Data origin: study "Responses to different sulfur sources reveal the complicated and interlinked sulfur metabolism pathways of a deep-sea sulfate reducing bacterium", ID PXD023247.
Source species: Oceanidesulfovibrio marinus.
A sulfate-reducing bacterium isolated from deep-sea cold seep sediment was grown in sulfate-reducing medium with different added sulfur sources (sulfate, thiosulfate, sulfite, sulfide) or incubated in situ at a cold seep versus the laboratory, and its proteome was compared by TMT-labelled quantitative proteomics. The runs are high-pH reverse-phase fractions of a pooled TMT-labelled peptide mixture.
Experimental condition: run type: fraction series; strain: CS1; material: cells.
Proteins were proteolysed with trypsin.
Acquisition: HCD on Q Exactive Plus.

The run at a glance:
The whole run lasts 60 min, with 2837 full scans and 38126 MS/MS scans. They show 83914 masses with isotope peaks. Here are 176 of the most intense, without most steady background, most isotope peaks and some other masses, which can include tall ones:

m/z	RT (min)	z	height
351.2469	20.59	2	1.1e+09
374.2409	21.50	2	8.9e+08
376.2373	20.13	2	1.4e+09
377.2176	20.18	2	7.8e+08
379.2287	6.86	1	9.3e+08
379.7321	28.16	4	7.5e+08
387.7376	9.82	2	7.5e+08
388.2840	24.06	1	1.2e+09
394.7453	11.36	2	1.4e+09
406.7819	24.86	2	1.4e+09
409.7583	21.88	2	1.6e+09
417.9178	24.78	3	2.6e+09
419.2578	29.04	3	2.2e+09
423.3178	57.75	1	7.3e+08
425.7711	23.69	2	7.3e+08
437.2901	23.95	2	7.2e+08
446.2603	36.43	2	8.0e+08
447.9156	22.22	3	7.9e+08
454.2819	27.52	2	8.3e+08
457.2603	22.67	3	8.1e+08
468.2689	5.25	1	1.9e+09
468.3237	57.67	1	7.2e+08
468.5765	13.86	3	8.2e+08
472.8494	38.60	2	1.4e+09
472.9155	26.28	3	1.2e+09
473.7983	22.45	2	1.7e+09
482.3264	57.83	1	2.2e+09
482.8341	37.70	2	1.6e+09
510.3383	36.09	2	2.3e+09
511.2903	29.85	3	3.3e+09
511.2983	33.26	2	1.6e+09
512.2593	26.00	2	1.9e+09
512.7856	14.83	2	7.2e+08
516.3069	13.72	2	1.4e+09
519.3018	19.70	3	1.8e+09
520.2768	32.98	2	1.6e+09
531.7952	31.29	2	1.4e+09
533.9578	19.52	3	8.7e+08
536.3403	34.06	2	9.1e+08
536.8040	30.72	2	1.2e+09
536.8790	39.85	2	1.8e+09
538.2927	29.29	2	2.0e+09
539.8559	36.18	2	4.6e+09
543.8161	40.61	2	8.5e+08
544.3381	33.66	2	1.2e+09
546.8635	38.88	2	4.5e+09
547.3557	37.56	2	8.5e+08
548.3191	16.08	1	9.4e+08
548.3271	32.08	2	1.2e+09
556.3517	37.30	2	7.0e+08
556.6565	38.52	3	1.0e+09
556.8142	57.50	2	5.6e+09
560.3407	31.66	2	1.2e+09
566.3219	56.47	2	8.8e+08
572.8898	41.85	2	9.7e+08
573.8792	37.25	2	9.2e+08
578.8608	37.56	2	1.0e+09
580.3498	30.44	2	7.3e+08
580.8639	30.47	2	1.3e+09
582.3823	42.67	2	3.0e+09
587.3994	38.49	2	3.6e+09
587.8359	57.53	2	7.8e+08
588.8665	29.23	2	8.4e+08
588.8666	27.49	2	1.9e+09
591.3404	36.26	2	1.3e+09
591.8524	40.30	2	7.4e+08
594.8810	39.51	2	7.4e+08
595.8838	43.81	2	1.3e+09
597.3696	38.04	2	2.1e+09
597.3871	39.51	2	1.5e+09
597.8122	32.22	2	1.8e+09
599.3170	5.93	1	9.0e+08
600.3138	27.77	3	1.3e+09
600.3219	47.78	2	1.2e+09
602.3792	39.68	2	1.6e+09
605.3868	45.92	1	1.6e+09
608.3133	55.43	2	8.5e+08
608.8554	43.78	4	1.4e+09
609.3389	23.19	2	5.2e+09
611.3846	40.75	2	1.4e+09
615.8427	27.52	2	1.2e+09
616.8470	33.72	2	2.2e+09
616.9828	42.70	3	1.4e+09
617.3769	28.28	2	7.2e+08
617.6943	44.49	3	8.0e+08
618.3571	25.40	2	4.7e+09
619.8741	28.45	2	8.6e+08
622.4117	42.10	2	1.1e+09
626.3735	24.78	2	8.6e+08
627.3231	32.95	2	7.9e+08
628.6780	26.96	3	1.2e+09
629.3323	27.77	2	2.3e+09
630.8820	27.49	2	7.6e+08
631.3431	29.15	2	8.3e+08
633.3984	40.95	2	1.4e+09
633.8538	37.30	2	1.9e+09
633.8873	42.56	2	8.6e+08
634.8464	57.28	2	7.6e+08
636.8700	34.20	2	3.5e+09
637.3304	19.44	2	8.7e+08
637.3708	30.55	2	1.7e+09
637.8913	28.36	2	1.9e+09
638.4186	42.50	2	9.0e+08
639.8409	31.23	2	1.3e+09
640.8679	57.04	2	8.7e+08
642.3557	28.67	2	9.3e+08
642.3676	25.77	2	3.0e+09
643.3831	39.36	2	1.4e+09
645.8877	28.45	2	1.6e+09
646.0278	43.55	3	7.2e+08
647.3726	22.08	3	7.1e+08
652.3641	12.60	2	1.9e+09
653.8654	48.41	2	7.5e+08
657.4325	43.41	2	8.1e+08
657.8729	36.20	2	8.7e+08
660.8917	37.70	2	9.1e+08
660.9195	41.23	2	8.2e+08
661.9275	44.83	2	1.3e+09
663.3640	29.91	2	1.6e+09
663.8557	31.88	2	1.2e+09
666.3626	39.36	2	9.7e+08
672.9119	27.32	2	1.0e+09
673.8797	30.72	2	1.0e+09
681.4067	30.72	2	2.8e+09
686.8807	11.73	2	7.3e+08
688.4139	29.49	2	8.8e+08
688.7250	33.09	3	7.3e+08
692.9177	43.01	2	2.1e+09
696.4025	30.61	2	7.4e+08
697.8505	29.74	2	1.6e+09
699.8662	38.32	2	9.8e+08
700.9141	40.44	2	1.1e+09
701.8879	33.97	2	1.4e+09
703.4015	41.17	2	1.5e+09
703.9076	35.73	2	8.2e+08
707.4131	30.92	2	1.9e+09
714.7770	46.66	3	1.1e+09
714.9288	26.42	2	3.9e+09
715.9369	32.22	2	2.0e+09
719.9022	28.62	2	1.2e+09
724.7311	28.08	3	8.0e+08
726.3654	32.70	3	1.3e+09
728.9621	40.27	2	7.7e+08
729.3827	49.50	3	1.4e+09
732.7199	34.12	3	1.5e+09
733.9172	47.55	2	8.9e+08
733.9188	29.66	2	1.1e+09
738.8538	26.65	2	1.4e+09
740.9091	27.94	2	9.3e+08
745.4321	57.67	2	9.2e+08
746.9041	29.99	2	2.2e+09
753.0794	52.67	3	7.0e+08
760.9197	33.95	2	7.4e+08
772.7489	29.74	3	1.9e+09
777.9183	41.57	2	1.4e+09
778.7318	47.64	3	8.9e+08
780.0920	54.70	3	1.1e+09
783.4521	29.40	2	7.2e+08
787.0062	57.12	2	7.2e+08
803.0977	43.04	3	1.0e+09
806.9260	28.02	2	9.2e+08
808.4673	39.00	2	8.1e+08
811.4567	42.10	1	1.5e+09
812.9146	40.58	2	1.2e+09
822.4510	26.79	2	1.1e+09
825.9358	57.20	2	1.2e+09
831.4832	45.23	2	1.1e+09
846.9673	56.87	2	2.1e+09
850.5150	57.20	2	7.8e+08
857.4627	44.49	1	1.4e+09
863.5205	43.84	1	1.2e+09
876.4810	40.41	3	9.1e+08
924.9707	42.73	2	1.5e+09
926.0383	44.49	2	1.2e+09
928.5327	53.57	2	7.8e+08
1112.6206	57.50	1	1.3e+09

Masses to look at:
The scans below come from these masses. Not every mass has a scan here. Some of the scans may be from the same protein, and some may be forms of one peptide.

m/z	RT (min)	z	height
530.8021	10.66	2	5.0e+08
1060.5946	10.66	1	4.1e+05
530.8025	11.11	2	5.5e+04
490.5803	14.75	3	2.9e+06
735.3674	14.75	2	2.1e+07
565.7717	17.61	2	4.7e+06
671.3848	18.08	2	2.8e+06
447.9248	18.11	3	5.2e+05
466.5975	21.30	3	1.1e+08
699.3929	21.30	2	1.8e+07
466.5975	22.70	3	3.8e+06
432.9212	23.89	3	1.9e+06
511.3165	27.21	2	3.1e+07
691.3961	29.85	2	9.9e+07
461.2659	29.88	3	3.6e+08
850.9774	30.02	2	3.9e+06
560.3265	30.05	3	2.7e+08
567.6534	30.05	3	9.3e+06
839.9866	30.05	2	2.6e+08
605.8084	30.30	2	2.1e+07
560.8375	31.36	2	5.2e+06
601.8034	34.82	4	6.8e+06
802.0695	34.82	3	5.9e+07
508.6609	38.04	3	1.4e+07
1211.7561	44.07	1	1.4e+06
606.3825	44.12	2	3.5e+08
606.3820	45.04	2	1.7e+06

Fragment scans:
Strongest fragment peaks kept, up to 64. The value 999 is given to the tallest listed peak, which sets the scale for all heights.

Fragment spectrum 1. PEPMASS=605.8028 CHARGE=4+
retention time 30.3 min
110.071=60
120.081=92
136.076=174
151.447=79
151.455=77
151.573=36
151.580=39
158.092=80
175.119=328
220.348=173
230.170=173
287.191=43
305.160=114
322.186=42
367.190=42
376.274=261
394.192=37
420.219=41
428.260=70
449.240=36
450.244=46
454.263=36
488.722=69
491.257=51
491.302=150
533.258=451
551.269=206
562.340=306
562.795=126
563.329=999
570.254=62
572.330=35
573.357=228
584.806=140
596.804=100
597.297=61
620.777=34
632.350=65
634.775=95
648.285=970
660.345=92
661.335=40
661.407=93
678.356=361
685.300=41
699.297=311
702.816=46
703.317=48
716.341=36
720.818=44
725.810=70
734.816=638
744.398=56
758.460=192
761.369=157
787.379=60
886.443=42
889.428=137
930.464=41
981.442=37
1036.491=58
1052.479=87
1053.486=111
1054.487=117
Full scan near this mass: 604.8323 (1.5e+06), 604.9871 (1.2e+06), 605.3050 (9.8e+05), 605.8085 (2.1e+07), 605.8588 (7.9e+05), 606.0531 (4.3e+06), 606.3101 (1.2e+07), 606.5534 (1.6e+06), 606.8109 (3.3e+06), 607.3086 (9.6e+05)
Candidate: [TMT6plex]-AM[Oxidation]EFDHYEEAPPPVADK[TMT6plex]
ID confidence: high
Other contenders: none
Peaks accounted for: imm(H) (110.07) | imm(F) (120.08) | imm(Y) (136.08) | cleaved tag (230.17) | y1 (376.27) | y6 2+ (428.26) | b6 2+ (488.72) | y2 (491.30) | y3 (562.34) | b7 2+ (570.25) | b8 2+ (634.78) | y4 (661.41) | b9 2+ (699.30) | b10-H2O 2+ (725.81) | b10 2+ (734.82) | y5 (758.46)

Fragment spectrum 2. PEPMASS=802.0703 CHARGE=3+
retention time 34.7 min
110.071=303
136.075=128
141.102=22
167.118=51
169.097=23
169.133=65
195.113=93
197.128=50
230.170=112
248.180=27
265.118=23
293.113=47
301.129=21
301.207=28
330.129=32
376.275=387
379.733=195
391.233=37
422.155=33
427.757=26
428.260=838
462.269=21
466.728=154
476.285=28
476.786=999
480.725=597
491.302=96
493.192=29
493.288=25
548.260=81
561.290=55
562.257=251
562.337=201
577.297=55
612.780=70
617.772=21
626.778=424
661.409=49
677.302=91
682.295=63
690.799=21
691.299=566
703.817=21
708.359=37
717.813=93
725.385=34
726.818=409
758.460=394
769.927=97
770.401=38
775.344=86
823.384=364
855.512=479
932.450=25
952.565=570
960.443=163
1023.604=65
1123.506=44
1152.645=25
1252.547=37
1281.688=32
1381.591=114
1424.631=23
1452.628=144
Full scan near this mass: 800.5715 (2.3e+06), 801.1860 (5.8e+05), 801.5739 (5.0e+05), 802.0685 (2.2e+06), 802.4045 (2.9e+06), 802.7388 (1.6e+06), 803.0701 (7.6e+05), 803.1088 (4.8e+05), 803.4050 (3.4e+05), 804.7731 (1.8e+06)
Against scan 1, the neutral mass is about 15.99 Da lighter. Recurring here: that scan's y1, y2, y3, y4, y5 and y6 2+. Moved by the same mass, divided by the ion's charge: that scan's b6 2+ to 480.73, b7 2+ to 562.26, b8 2+ to 626.78, b9 2+ to 691.30, b10 2+ to 726.82.
Candidate: [TMT6plex]-AMEFDHYEEAPPPVADK[TMT6plex]
ID confidence: high
Other contenders: none
Peaks accounted for: imm(H) (110.07) | imm(Y) (136.08) | int(AP-CO) (141.10) | int(PP-CO) (167.12) | int(AP) (169.10) | int(PV-CO) (169.13) | int(PP) (195.11) | int(PV) (197.13) | cleaved tag (230.17) | int(YE-CO) (265.12) | int(YE) (293.11) | int(HY) (301.13) | b1 (301.21) | int(EEA) (330.13) | y1 (376.28) | y5 2+ (379.73) | int(PPPV) (391.23) | int(YEE) (422.16) | y6 2+ (428.26) | int(PPPVA) (462.27) | y7 2+ (476.79) | b6 2+ (480.73) | y2 (491.30) | int(YEEA) (493.19) | b3 (561.29) | b7 2+ (562.26) | y3 (562.34) | int(PPPVAD) (577.30) | b8-H2O 2+ (617.77) | b8 2+ (626.78) | y4 (661.41) | b9-H2O 2+ (682.30) | b9 2+ (691.30) | b4 (708.36) | b10-H2O 2+ (717.81) | b10 2+ (726.82) | y5 (758.46) | b11 2+ (775.34) | b5 (823.38) | y6 (855.51) | a6 (932.45) | y7 (952.57) | b6 (960.44) | y8 (1023.60) | b7 (1123.51) | y9 (1152.65) | b8 (1252.55) | y10 (1281.69) | b9 (1381.59) | a10 (1424.63) | b10 (1452.63)

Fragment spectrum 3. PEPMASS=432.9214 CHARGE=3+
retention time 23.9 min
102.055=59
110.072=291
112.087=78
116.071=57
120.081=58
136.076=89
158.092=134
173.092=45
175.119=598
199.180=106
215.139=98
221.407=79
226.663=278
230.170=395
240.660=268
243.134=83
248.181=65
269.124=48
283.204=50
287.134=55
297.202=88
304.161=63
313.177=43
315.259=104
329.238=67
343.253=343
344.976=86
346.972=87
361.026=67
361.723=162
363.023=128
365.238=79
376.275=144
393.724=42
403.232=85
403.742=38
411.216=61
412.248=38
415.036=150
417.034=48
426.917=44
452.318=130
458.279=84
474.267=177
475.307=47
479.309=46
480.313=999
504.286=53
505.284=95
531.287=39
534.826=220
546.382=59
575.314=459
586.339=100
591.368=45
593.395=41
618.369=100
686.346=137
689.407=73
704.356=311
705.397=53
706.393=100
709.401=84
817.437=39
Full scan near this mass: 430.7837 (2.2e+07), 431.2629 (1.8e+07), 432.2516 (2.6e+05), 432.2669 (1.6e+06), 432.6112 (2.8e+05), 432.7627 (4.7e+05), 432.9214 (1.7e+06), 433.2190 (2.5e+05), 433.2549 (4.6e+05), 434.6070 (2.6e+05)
Candidate: [TMT6plex]-LHIETAVER
ID confidence: high
Other contenders: none
Peaks accounted for: imm(E) (102.06) | imm(H) (110.07) | imm(R-NH3) (112.09) | y1-NH3 (158.09) | int(TA) (173.09) | y1 (175.12) | int(IE-CO) (215.14) | cleaved tag (230.17) | b2 2+ (240.66) | int(IE) (243.13) | y2-NH3 (287.13) | b3 2+ (297.20) | y2 (304.16) | a1 (315.26) | b1 (343.25) | b4 2+ (361.72) | y3 (403.23) | b5 2+ (412.25) | precursor-H2O 3+ (426.92) | a2 (452.32) | y4 (474.27) | b2 (480.31) | y5 (575.31) | b3 (593.40) | y6-H2O (686.35) | y6 (704.36) | y7 (817.44)

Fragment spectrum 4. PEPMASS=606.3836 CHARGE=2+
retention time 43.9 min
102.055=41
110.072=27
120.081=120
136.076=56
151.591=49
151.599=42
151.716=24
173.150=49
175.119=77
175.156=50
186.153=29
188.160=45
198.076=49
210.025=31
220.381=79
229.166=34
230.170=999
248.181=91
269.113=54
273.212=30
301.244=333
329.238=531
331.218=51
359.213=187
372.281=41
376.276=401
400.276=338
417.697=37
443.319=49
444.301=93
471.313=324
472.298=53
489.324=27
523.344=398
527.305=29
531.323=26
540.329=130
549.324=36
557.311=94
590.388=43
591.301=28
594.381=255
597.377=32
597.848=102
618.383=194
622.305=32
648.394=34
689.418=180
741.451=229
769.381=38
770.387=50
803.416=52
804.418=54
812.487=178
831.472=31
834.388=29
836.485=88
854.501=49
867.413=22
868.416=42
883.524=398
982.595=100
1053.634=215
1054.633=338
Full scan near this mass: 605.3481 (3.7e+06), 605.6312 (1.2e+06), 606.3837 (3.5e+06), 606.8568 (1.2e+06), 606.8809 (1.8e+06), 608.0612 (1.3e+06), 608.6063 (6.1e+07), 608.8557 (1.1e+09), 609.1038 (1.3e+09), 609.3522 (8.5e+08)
Candidate: [TMT6plex]-VAAFAFK[TMT6plex]
ID confidence: high
Other contenders: none
Peaks accounted for: imm(F) (120.08) | cleaved tag (230.17) | a1 (301.24) | b1 (329.24) | a2 (372.28) | y1 (376.28) | b2 (400.28) | a3 (443.32) | b3 (471.31) | y2 (523.34) | a4 (590.39) | y3 (594.38) | precursor-H2O 2+ (597.38) | b4 (618.38) | b5 (689.42) | y4 (741.45) | y5 (812.49) | b6 (836.49) | y6 (883.52)

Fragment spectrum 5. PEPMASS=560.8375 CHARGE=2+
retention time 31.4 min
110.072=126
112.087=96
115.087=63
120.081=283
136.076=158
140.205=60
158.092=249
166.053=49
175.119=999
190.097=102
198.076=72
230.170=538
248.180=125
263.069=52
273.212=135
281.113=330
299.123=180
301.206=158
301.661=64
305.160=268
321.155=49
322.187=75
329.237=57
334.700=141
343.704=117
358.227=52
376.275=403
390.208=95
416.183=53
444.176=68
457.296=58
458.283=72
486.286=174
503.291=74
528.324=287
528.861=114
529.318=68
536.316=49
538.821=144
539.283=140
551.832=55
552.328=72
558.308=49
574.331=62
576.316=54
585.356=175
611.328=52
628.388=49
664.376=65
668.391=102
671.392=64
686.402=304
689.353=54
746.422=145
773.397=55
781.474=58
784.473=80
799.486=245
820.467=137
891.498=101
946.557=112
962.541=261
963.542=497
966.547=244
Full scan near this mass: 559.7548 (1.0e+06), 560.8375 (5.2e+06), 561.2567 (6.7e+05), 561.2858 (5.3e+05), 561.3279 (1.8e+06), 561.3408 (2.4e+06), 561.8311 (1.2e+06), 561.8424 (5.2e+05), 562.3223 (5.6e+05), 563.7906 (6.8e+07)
Candidate: [TMT6plex]-AGQVTLFR
ID confidence: high
Other contenders: none
Peaks accounted for: imm(R-NH3) (112.09) | imm(F) (120.08) | y1-NH3 (158.09) | y1 (175.12) | cleaved tag (230.17) | a1 (273.21) | b1 (301.21) | y2-NH3 (305.16) | y2 (322.19) | b2 (358.23) | b3 (486.29) | y4 (536.32) | precursor-H2O 2+ (551.83) | precursor-NH3 2+ (552.33) | b4 (585.36) | b5-H2O (668.39) | b5 (686.40) | y6-NH3 (746.42) | b6-H2O (781.47) | b6 (799.49) | y7 (820.47) | b7 (946.56)

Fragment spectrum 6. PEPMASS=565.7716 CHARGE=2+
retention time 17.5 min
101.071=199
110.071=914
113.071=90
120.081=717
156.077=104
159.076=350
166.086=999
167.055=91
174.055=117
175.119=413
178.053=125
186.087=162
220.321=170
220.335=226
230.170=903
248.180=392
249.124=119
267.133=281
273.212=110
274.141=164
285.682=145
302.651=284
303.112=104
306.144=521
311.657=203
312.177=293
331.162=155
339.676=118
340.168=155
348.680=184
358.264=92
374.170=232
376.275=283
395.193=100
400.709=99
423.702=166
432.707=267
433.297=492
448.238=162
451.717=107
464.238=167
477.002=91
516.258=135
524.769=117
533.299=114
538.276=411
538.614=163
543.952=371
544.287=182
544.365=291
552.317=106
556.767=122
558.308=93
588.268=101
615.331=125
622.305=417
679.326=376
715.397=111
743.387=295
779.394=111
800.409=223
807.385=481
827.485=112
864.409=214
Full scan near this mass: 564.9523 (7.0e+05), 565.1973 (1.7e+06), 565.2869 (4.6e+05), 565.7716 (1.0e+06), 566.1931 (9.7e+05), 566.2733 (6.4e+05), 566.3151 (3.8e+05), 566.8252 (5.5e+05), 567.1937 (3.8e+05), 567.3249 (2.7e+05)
Candidate: [TMT6plex]-SM[Oxidation]TGGQGTF
ID confidence: high
Other contenders: none
Peaks accounted for: imm(Q) (101.07) | imm(F) (120.08) | y1 (166.09) | cleaved tag (230.17) | y2-H2O (249.12) | y2 (267.13) | y3-H2O (306.14) | b2 (464.24) | precursor-H2O 2+ (556.77) | b4-CH4SO (558.31) | b5-CH4SO (615.33) | b4 (622.31) | b5 (679.33) | b6-CH4SO (743.39) | a6 (779.39) | b7-CH4SO (800.41) | b6 (807.39) | b7 (864.41)

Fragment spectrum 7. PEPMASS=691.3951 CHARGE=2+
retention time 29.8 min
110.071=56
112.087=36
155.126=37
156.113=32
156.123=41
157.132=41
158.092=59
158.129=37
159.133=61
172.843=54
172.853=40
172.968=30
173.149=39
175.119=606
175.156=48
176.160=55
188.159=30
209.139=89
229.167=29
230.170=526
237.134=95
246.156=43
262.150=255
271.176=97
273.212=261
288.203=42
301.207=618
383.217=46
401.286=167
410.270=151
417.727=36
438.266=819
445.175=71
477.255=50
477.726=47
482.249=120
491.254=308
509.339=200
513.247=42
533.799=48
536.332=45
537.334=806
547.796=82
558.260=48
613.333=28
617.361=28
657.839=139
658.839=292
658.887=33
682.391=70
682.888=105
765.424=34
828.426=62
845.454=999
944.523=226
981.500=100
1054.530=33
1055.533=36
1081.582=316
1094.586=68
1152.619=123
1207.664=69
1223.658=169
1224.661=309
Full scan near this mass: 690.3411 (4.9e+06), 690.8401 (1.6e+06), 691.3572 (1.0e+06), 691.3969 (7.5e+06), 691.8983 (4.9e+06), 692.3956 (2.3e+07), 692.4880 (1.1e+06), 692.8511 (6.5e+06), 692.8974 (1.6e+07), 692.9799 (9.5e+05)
Candidate: [TMT6plex]-AHVPMSEILR
ID confidence: high
Other contenders: none
Peaks accounted for: imm(H) (110.07) | imm(R-NH3) (112.09) | y1-NH3 (158.09) | y1 (175.12) | int(HV-CO) (209.14) | cleaved tag (230.17) | int(HV) (237.13) | y2-NH3 (271.18) | a1 (273.21) | y2 (288.20) | b1 (301.21) | b5 2+ (383.22) | y3 (401.29) | a2 (410.27) | b6-H2O 2+ (417.73) | b2 (438.27) | int(PMSE) (445.18) | b7-H2O 2+ (482.25) | b7 2+ (491.25) | a3 (509.34) | b3 (537.33) | b8 2+ (547.80) | int(PMSEI) (558.26) | y5 (617.36) | precursor-H2O 2+ (682.39) | precursor-H2O 2+ 13C (682.89) | b5 (765.42) | y7-NH3 (828.43) | y7 (845.45) | y8 (944.52) | b7 (981.50) | y9 (1081.58) | b8 (1094.59) | b9 (1207.66)

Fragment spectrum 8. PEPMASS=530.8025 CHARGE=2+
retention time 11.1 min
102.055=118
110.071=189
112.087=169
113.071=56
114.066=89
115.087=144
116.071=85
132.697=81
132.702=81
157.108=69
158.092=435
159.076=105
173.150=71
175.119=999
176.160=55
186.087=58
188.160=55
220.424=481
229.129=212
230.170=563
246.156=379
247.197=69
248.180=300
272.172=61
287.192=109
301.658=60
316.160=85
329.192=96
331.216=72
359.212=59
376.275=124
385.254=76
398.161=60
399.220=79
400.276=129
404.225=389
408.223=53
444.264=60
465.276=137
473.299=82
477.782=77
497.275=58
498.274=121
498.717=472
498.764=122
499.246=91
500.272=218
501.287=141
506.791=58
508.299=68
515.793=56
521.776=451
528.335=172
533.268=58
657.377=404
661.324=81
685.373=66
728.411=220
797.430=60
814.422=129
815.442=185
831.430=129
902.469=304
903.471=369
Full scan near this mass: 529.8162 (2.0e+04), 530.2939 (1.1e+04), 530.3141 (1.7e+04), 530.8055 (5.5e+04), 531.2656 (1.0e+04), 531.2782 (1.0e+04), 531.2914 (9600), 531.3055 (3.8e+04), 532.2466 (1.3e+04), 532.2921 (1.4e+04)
Candidate: [TMT6plex]-GIQEASAR
ID confidence: high
Other contenders: none
Peaks accounted for: imm(E) (102.06) | imm(R-NH3) (112.09) | y1-H2O (157.11) | y1-NH3 (158.09) | y1 (175.12) | y2-NH3 (229.13) | cleaved tag (230.17) | y2 (246.16) | b1 (287.19) | y3-NH3 (316.16) | b2 (400.28) | y4 (404.23) | b3 (528.34) | y5 (533.27) | b4 (657.38) | y6 (661.32) | b5 (728.41) | b6-H2O (797.43) | b6 (815.44)

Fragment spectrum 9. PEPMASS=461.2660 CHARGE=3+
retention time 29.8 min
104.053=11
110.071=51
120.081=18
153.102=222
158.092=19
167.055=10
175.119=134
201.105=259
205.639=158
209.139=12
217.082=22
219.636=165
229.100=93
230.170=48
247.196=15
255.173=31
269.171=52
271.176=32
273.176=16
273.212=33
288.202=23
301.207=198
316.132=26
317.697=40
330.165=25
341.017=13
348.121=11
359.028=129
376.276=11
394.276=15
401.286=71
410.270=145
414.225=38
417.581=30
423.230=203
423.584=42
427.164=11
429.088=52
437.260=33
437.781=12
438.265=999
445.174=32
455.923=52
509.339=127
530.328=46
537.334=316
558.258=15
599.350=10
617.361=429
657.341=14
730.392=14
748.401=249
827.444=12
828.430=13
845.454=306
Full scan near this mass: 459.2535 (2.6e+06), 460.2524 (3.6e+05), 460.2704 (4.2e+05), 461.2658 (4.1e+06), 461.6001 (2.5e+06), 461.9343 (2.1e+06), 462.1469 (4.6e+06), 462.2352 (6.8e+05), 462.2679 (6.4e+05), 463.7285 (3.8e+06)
Same neutral mass as scan 7, in a different charge state and at about the same time. Shared peaks include that scan's b1, b2, b3, y1, y2, y3, y5 and y7.
Candidate: [TMT6plex]-AHVPMSEILR
ID confidence: high
Other contenders: none
Peaks accounted for: imm(M) (104.05) | imm(H) (110.07) | y1-NH3 (158.09) | y1 (175.12) | int(PM-CO) (201.11) | int(SE) (217.08) | b2 2+ (219.64) | int(PM) (229.10) | cleaved tag (230.17) | b3 2+ (269.17) | y2-NH3 (271.18) | a1 (273.21) | y2 (288.20) | b1 (301.21) | int(PMS) (316.13) | b4 2+ (317.70) | int(SEI) (330.17) | int(MSE) (348.12) | y3 (401.29) | a2 (410.27) | y7-H2O 2+ (414.23) | y7 2+ (423.23) | b2 (438.27) | int(PMSE) (445.17) | a3 (509.34) | y4 (530.33) | b3 (537.33) | int(PMSEI) (558.26) | y5-H2O (599.35) | y5 (617.36) | y6-H2O (730.39) | y6 (748.40) | y7-H2O (827.44) | y7-NH3 (828.43) | y7 (845.45)

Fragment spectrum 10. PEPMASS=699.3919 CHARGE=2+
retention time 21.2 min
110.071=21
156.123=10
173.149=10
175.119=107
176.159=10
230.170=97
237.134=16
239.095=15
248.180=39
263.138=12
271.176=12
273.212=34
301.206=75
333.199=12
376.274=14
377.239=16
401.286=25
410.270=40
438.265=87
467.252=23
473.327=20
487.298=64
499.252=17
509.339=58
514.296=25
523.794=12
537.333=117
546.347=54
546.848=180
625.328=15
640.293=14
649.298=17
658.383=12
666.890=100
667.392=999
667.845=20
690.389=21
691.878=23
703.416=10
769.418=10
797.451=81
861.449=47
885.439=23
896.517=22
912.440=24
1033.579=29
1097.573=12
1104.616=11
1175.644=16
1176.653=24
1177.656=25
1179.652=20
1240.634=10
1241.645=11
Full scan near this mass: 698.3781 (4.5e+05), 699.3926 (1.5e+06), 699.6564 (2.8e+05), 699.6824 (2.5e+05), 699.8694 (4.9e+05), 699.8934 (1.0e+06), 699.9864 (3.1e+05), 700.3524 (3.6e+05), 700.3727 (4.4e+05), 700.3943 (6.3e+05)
Relative to scan 9, this peptide measures about 15.99 Da heavier. Shared peaks include that scan's b1, b2, b3, y1 and y3. Moved by the same mass: that scan's y7 to 861.45.
Candidate: [TMT6plex]-AHVPM[Oxidation]SEILR
ID confidence: high
Other contenders: none
Peaks accounted for: imm(H) (110.07) | y1 (175.12) | cleaved tag (230.17) | y2-NH3 (271.18) | a1 (273.21) | b1 (301.21) | y3 (401.29) | a2 (410.27) | b2 (438.27) | b7 2+ (499.25) | a3 (509.34) | b3 (537.33) | precursor-CH4SO 2+ (667.39) | precursor-H2O 2+ (690.39) | y7-CH4SO (797.45) | y7 (861.45) | y8-CH4SO (896.52) | y9-CH4SO (1033.58) | y9 (1097.57)

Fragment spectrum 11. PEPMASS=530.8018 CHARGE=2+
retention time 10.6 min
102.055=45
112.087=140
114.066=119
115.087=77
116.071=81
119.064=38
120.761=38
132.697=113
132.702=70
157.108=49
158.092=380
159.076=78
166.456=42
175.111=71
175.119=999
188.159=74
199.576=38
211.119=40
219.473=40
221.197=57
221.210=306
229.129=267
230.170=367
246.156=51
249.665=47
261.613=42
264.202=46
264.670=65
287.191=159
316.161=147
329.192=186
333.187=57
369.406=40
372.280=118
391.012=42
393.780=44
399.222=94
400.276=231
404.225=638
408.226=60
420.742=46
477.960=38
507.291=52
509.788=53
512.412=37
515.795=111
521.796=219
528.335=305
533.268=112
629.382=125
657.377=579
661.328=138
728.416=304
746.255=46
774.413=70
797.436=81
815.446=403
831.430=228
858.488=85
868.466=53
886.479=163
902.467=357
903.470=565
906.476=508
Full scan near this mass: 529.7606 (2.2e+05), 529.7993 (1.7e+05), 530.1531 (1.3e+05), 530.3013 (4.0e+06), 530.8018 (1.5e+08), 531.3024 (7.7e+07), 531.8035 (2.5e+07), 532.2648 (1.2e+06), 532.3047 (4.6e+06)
The same precursor as scan 8. Shared peaks include that scan's b4, b5, b6, y1, y2, y4, y5 and y6.
Candidate: [TMT6plex]-GIQEASAR
ID confidence: high
Other contenders: none
Peaks accounted for: imm(E) (102.06) | imm(R-NH3) (112.09) | y1-H2O (157.11) | y1-NH3 (158.09) | int(AS) (159.08) | y1 (175.12) | y2-NH3 (229.13) | cleaved tag (230.17) | y2 (246.16) | b1 (287.19) | y3-NH3 (316.16) | y3 (333.19) | a2 (372.28) | b2 (400.28) | y4 (404.23) | precursor-H2O 2+ (521.80) | b3 (528.34) | y5 (533.27) | a4 (629.38) | b4 (657.38) | y6 (661.33) | b5 (728.42) | y7 (774.41) | b6-H2O (797.44) | b6 (815.45) | a7 (858.49) | b7-H2O (868.47) | b7 (886.48)

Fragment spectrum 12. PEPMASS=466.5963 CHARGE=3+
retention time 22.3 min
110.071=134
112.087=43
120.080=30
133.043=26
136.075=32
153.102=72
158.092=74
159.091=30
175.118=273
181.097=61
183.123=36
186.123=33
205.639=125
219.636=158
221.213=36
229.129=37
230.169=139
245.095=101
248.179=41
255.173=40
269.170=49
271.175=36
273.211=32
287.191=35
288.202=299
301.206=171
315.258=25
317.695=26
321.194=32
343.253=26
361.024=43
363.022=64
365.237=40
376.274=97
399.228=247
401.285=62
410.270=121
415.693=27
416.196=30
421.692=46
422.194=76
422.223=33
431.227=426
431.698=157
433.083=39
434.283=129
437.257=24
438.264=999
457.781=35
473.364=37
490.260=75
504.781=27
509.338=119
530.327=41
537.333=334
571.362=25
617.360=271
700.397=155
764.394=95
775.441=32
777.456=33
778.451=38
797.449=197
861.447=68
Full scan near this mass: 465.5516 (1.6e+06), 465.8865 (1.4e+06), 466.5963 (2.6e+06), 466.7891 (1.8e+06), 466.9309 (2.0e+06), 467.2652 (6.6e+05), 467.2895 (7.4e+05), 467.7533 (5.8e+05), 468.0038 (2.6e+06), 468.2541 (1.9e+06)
The same neutral mass as scan 10, in a different charge state. Shared peaks include that scan's b1, b2, b3, y1, y3 and y7.
Candidate: [TMT6plex]-AHVPM[Oxidation]SEILR
ID confidence: high
Other contenders: none
Peaks accounted for: imm(H) (110.07) | imm(R-NH3) (112.09) | y1-NH3 (158.09) | y1 (175.12) | b2 2+ (219.64) | cleaved tag (230.17) | int(PM[Oxidation]) (245.10) | b3 2+ (269.17) | y2-NH3 (271.18) | a1 (273.21) | y2 (288.20) | b1 (301.21) | b4 2+ (317.70) | y7-CH4SO 2+ (399.23) | y3 (401.29) | a2 (410.27) | y7-H2O 2+ (422.22) | y7 2+ (431.23) | b2 (438.26) | a3 (509.34) | y4 (530.33) | b3 (537.33) | y5 (617.36) | y6-CH4SO (700.40) | y6 (764.39) | y7-CH4SO (797.45) | y7 (861.45)

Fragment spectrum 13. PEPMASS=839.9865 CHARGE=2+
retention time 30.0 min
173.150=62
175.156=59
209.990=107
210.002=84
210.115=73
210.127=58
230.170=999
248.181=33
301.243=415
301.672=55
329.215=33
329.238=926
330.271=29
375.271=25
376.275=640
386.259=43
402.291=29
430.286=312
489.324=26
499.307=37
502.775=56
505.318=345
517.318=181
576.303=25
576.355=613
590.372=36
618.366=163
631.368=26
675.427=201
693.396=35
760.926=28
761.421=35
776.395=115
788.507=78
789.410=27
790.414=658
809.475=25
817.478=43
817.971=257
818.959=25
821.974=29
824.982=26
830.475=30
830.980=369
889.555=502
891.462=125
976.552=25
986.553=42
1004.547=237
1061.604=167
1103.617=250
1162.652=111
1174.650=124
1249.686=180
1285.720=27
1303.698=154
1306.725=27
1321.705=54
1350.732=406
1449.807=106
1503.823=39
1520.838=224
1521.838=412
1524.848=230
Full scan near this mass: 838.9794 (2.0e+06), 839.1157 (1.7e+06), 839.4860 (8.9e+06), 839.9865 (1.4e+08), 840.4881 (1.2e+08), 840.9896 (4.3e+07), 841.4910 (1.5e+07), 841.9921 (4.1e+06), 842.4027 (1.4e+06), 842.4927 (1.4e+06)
Candidate: [TMT6plex]-VTSTGDTLVAEK[TMT6plex]
ID confidence: high
Other contenders: none
Peaks accounted for: cleaved tag (230.17) | a1 (301.24) | b1 (329.24) | y1 (376.28) | a2 (402.29) | b2 (430.29) | a3 (489.32) | b3-H2O (499.31) | y2 (505.32) | b3 (517.32) | y3 (576.36) | a4 (590.37) | b4 (618.37) | y4 (675.43) | y5 (788.51) | b6 (790.41) | precursor-H2O 2+ (830.98) | y6 (889.56) | b7 (891.46) | a8 (976.55) | b8 (1004.55) | y8 (1061.60) | b9 (1103.62) | y9 (1162.65) | b10 (1174.65) | y10 (1249.69) | b11 (1303.70) | y11 (1350.73)

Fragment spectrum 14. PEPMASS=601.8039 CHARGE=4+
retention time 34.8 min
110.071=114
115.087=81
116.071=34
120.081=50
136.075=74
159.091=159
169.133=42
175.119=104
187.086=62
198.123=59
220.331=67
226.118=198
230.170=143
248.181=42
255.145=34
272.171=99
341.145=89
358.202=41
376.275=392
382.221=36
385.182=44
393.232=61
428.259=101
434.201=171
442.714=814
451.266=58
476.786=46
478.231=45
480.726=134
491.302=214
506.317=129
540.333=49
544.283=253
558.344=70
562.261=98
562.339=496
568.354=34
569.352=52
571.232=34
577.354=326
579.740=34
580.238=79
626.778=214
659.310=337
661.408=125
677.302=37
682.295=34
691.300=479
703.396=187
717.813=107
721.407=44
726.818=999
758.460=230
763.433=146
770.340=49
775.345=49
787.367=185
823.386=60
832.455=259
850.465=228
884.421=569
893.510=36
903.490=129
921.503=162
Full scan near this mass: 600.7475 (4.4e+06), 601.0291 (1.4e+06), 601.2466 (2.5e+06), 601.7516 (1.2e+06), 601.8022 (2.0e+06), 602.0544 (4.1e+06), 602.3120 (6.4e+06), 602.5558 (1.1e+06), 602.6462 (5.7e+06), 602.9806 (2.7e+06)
Same neutral mass as scan 2, in a different charge state and at about the same time. Shared peaks include that scan's b11 2+, y1, y2, y3, y4, y5, y6 2+ and y7 2+.
Candidate: [TMT6plex]-AMEFDHYEEAPPPVADK[TMT6plex]
ID confidence: high
Other contenders: none
Peaks accounted for: imm(H) (110.07) | imm(F) (120.08) | imm(Y) (136.08) | cleaved tag (230.17) | y1 (376.28) | y6 2+ (428.26) | y7 2+ (476.79) | b6 2+ (480.73) | y2 (491.30) | b7 2+ (562.26) | y3 (562.34) | b8 2+ (626.78) | y4 (661.41) | b9-H2O 2+ (682.30) | b9 2+ (691.30) | b10-H2O 2+ (717.81) | b10 2+ (726.82) | y5 (758.46) | b11 2+ (775.35) | b5 (823.39)

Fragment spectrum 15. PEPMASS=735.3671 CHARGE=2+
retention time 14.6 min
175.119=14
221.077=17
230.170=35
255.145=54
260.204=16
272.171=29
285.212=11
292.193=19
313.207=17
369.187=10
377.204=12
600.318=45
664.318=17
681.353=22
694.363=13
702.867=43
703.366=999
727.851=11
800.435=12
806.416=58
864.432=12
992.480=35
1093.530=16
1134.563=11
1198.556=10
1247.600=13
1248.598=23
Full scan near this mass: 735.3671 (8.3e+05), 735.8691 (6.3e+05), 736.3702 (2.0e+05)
Candidate: [TMT6plex]-M[Oxidation]TADTVYGNPR
ID confidence: high
Other contenders: none
Peaks accounted for: y1 (175.12) | cleaved tag (230.17) | y2-NH3 (255.15) | y2 (272.17) | y3-NH3 (369.19) | b1 (377.20) | b4-CH4SO (600.32) | b4 (664.32) | precursor-CH4SO 2+ (703.37) | b6-CH4SO (800.44) | y7 (806.42) | b6 (864.43) | y9 (992.48) | y10 (1093.53) | b9-CH4SO (1134.56) | b9 (1198.56)

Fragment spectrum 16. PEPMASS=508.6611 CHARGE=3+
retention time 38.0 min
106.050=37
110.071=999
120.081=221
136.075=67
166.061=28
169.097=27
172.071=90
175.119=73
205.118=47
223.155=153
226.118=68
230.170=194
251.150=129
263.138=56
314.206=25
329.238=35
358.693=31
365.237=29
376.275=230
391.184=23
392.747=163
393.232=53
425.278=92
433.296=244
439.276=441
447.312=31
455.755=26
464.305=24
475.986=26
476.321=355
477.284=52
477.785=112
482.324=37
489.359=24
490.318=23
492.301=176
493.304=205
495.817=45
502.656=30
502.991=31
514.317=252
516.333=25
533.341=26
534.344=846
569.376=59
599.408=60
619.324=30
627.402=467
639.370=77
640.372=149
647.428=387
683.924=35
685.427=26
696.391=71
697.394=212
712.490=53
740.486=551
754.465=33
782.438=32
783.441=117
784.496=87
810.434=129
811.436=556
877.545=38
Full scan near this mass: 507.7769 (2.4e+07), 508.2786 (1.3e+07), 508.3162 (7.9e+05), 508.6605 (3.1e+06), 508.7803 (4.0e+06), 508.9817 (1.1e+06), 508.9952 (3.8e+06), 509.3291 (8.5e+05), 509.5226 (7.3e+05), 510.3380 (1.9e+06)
Candidate: [TMT6plex]-VGQLIHITGK[TMT6plex]
ID confidence: high
Other contenders: none
Peaks accounted for: imm(H) (110.07) | int(IH-CO) (223.16) | cleaved tag (230.17) | int(IH) (251.15) | b1 (329.24) | y1 (376.28) | y5 2+ (392.75) | y2 (433.30) | b6 2+ (439.28) | b7 2+ (495.82) | precursor-H2O 3+ (502.66) | precursor-H2O 3+ 13C (502.99) | b3 (514.32) | y3-H2O (516.33) | y3 (534.34) | a4 (599.41) | b4 (627.40) | y4 (647.43) | a5 (712.49) | b5 (740.49) | b6 (877.55)

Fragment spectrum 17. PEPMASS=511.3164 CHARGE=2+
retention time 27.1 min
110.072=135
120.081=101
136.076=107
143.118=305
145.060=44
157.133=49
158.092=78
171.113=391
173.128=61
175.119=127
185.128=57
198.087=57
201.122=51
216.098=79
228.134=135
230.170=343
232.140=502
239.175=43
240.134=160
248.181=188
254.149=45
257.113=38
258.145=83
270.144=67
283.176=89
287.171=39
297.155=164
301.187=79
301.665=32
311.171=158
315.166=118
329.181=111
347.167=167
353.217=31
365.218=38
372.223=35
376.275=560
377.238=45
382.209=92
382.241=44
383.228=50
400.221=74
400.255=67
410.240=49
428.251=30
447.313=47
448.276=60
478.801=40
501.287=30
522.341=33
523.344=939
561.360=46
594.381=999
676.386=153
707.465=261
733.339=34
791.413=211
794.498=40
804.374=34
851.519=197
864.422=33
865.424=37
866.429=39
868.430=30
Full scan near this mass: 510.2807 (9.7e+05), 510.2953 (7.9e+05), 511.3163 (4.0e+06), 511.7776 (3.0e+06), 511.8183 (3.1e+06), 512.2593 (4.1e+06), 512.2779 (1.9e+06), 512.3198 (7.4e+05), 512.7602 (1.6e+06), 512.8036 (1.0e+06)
Candidate: VAGSLAFK[TMT6plex]
ID confidence: high
Other contenders: none
Peaks accounted for: imm(F) (120.08) | a2 (143.12) | int(GS) (145.06) | int(LA-CO) (157.13) | b2 (171.11) | int(SL-CO) (173.13) | int(LA) (185.13) | int(AGS-H2O) (198.09) | int(SL) (201.12) | int(AGS) (216.10) | b3 (228.13) | cleaved tag (230.17) | int(GSL-H2O) (240.13) | int(GSL) (258.15) | a4 (287.17) | b4-H2O (297.16) | b4 (315.17) | int(AGSL) (329.18) | y1 (376.28) | a5 (400.26) | b5-H2O (410.24) | b5 (428.25) | y2 (523.34) | y3 (594.38) | y4 (707.47) | y5 (794.50) | y6 (851.52)

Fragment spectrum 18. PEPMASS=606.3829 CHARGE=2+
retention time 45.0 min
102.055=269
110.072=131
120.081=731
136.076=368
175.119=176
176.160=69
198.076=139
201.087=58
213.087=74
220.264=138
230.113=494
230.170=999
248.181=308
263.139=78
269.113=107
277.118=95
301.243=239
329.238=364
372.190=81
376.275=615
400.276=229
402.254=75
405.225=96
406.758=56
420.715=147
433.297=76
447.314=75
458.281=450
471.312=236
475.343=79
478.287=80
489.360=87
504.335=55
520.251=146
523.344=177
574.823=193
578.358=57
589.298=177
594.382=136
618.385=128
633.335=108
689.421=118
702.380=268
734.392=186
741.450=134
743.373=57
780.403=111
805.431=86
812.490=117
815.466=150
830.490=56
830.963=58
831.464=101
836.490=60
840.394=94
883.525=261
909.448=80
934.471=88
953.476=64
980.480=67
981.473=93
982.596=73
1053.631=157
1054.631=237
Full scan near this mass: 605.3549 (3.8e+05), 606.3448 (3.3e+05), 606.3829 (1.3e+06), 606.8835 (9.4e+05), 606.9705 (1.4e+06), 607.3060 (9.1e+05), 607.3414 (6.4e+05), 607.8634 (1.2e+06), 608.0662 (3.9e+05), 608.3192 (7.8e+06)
Same precursor as scan 4. Recurring here: that scan's b5, b6, y1, y2, y3, y4, y5 and y6.
Candidate: [TMT6plex]-VAAFAFK[TMT6plex]
ID confidence: high
Other contenders: none
Peaks accounted for: imm(F) (120.08) | cleaved tag (230.17) | a1 (301.24) | b1 (329.24) | y1 (376.28) | b2 (400.28) | b3 (471.31) | y2 (523.34) | y3 (594.38) | b4 (618.39) | b5 (689.42) | y4 (741.45) | y5 (812.49) | b6 (836.49) | y6 (883.53)

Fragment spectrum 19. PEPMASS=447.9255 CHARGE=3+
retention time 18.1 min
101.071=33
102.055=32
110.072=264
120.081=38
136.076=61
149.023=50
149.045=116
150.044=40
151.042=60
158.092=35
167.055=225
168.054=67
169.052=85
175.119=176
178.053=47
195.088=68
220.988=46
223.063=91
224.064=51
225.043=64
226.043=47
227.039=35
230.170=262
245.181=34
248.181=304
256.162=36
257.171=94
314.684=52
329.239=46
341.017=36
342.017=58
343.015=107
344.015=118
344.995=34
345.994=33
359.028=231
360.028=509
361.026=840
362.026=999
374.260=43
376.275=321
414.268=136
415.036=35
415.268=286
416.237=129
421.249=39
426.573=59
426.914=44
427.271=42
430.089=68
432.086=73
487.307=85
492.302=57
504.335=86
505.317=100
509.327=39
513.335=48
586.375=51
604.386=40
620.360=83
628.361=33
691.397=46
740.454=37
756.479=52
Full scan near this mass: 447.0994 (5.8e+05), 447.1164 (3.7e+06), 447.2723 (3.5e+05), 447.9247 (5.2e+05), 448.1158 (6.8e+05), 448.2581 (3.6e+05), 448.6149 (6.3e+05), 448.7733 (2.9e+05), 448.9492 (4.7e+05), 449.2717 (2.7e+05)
Candidate: [TMT6plex]-VYQAM[Oxidation]QK[TMT6plex]
ID confidence: fairly high
Other contenders: none
Peaks accounted for: imm(Q) (101.07) | imm(Y) (136.08) | cleaved tag (230.17) | b1 (329.24) | y1 (376.28) | y2-NH3 (487.31) | b2 (492.30) | y2 (504.34) | b3 (620.36) | b4 (691.40)

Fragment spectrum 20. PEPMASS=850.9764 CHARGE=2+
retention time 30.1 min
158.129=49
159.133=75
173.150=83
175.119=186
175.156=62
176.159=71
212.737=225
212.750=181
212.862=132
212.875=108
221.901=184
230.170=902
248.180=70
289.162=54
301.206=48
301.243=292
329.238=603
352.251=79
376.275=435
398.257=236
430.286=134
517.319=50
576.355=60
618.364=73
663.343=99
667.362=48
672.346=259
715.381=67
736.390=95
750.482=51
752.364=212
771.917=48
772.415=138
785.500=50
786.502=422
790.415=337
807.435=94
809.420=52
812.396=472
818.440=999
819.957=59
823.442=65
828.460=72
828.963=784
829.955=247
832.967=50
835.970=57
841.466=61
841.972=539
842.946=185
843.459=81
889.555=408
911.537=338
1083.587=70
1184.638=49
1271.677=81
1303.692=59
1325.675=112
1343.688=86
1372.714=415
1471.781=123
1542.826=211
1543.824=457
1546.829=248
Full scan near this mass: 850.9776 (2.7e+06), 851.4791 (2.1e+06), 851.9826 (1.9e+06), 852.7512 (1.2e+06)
Compared with scan 13, this peptide measures about 21.98 Da heavier. The peaks in common include scan 13's b1, b2, b3, b4, y1, y3 and y6. Shifted by that mass: scan 13's b6 to 812.40, b11 to 1325.68, y8 to 1083.59, y9 to 1184.64, y11 to 1372.71.
Candidate: [TMT6plex]-VTSTGDTLVAEK[TMT6plex], carrying a sodium ion in place of a proton (+21.982 Da) at an undetermined site
ID confidence: fairly high
Other contenders: none
Peaks accounted for: cleaved tag (230.17) | a1 (301.24) | b1 (329.24) | y1 (376.28) | b2 (430.29) | b3 (517.32) | y3 (576.36) | b4 (618.36) | b6 (812.40) | precursor-H2O 2+ (841.97) | y6 (889.56) | y8 (1083.59) | y9 (1184.64) | b11 (1325.68) | y11 (1372.71)

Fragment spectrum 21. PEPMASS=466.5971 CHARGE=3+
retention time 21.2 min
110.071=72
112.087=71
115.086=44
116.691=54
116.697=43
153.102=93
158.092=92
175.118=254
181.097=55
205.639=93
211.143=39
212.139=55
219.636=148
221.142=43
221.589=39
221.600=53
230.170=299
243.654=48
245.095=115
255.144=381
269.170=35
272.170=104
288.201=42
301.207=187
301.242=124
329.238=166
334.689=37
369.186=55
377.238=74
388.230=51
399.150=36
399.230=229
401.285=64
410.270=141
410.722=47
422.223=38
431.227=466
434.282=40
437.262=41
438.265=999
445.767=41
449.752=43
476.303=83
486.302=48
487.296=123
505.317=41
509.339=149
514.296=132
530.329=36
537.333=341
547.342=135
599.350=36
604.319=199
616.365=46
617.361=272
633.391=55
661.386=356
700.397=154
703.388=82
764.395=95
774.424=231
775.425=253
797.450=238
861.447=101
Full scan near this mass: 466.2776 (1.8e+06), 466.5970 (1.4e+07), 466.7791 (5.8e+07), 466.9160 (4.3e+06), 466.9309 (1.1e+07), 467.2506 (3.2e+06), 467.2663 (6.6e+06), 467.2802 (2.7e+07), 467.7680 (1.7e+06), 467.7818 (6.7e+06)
Same neutral mass as scan 10, at another charge and at about the same time. Shared peaks include scan 10's b1, b2, b3, y1, y3 and y7.
Candidate: [TMT6plex]-AHVPM[Oxidation]SEILR
ID confidence: high
Other contenders: none
Peaks accounted for: imm(H) (110.07) | imm(R-NH3) (112.09) | y1-NH3 (158.09) | y1 (175.12) | b2 2+ (219.64) | cleaved tag (230.17) | int(PM[Oxidation]) (245.10) | b3 2+ (269.17) | y2 (288.20) | b1 (301.21) | y7-CH4SO 2+ (399.23) | y3 (401.29) | a2 (410.27) | y7-H2O 2+ (422.22) | y7 2+ (431.23) | b2 (438.27) | a3 (509.34) | y4 (530.33) | b3 (537.33) | y5-H2O (599.35) | y5 (617.36) | y6-CH4SO (700.40) | y6 (764.40) | y7-CH4SO (797.45) | y7 (861.45)

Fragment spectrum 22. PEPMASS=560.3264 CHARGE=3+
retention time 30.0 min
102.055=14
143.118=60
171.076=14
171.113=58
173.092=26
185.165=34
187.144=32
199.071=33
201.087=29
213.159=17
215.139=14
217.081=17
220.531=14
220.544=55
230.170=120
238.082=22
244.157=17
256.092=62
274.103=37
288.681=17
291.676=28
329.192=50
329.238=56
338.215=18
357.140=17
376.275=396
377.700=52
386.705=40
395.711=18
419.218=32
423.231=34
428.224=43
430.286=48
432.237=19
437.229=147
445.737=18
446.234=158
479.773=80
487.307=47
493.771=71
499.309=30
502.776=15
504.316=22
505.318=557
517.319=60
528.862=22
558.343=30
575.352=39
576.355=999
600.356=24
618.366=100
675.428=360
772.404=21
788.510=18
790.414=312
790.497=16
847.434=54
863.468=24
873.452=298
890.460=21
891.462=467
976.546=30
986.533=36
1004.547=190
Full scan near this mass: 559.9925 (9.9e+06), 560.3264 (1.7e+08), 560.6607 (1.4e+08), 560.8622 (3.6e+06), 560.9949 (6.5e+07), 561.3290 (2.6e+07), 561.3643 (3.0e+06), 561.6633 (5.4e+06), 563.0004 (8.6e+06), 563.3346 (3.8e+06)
The same neutral mass as scan 13, at another charge and at about the same time. Shared peaks include that scan's b6, b7, b8, y1, y2, y3, y4 and y5.
Candidate: [TMT6plex]-VTSTGDTLVAEK[TMT6plex]
ID confidence: high
Other contenders: none
Peaks accounted for: imm(E) (102.06) | int(VA-CO) (143.12) | int(VA) (171.11) | int(AE-CO) (173.09) | int(LV-CO) (185.17) | int(TL-CO) (187.14) | int(DT-H2O) (199.07) | int(AE) (201.09) | int(LV) (213.16) | int(TL) (215.14) | int(DT) (217.08) | cleaved tag (230.17) | y2-H2O 2+ (244.16) | int(TGD-H2O) (256.09) | int(TGD) (274.10) | y3 2+ (288.68) | b1 (329.24) | y4 2+ (338.22) | y1 (376.28) | b2 (430.29) | y2-H2O (487.31) | b3-H2O (499.31) | y2 (505.32) | b3 (517.32) | y3-H2O (558.34) | y3 (576.36) | b4-H2O (600.36) | b4 (618.37) | y4 (675.43) | b6-H2O (772.40) | y5 (788.51) | b6 (790.41) | a7 (863.47) | b7-H2O (873.45) | b7 (891.46) | a8 (976.55) | b8-H2O (986.53) | b8 (1004.55)

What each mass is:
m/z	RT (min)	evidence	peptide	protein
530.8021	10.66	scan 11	[TMT6plex]-GIQEASAR	fusA
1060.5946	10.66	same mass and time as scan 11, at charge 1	[TMT6plex]-GIQEASAR	fusA
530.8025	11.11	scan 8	[TMT6plex]-GIQEASAR	fusA
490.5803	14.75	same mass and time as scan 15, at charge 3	[TMT6plex]-M[Oxidation]TADTVYGNPR	fusA
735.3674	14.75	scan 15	[TMT6plex]-M[Oxidation]TADTVYGNPR	fusA
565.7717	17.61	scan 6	[TMT6plex]-SM[Oxidation]TGGQGTF	fusA
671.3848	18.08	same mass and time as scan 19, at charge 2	[TMT6plex]-VYQAM[Oxidation]QK[TMT6plex]	fusA
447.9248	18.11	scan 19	[TMT6plex]-VYQAM[Oxidation]QK[TMT6plex]	fusA
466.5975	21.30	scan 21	[TMT6plex]-AHVPM[Oxidation]SEILR	fusA
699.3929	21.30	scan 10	[TMT6plex]-AHVPM[Oxidation]SEILR	fusA
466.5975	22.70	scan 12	[TMT6plex]-AHVPM[Oxidation]SEILR	fusA
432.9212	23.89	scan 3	[TMT6plex]-LHIETAVER	fusA
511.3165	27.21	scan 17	VAGSLAFK[TMT6plex]	fusA
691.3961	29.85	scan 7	[TMT6plex]-AHVPMSEILR	fusA
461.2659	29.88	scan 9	[TMT6plex]-AHVPMSEILR	fusA
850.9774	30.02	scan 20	[TMT6plex]-VTSTGDTLVAEK[TMT6plex] and a sodium ion in place of a proton (+21.982 Da), position not fixed by the fragments	fusA
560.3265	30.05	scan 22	[TMT6plex]-VTSTGDTLVAEK[TMT6plex]	fusA
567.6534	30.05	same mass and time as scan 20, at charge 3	[TMT6plex]-VTSTGDTLVAEK[TMT6plex] plus a sodium ion in place of a proton (+21.982 Da), site not determined	fusA
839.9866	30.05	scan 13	[TMT6plex]-VTSTGDTLVAEK[TMT6plex]	fusA
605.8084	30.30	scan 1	[TMT6plex]-AM[Oxidation]EFDHYEEAPPPVADK[TMT6plex]	fusA
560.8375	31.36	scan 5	[TMT6plex]-AGQVTLFR	fusA
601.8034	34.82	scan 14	[TMT6plex]-AMEFDHYEEAPPPVADK[TMT6plex]	fusA
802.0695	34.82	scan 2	[TMT6plex]-AMEFDHYEEAPPPVADK[TMT6plex]	fusA
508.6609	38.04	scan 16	[TMT6plex]-VGQLIHITGK[TMT6plex]	fusA
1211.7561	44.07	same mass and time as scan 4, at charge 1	[TMT6plex]-VAAFAFK[TMT6plex]	fusA
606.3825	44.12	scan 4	[TMT6plex]-VAAFAFK[TMT6plex]	fusA
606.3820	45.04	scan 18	[TMT6plex]-VAAFAFK[TMT6plex]	fusA

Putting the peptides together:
- Scans 1, 2, 3, 4, 5, 6, 7, 8, 9, 10, 11, 12, 13, 14, 15, 16, 17, 18, 19, 20, 21 and 22: 12 peptides of Elongation factor G (fusA, A0A6P1ZPD8). These scans cover residues 299-305, 312-319, 325-335, 342-351, 373-384, 414-420, 447-455, 535-542, 574-581, 635-644 and 651-676 of its 686 residues.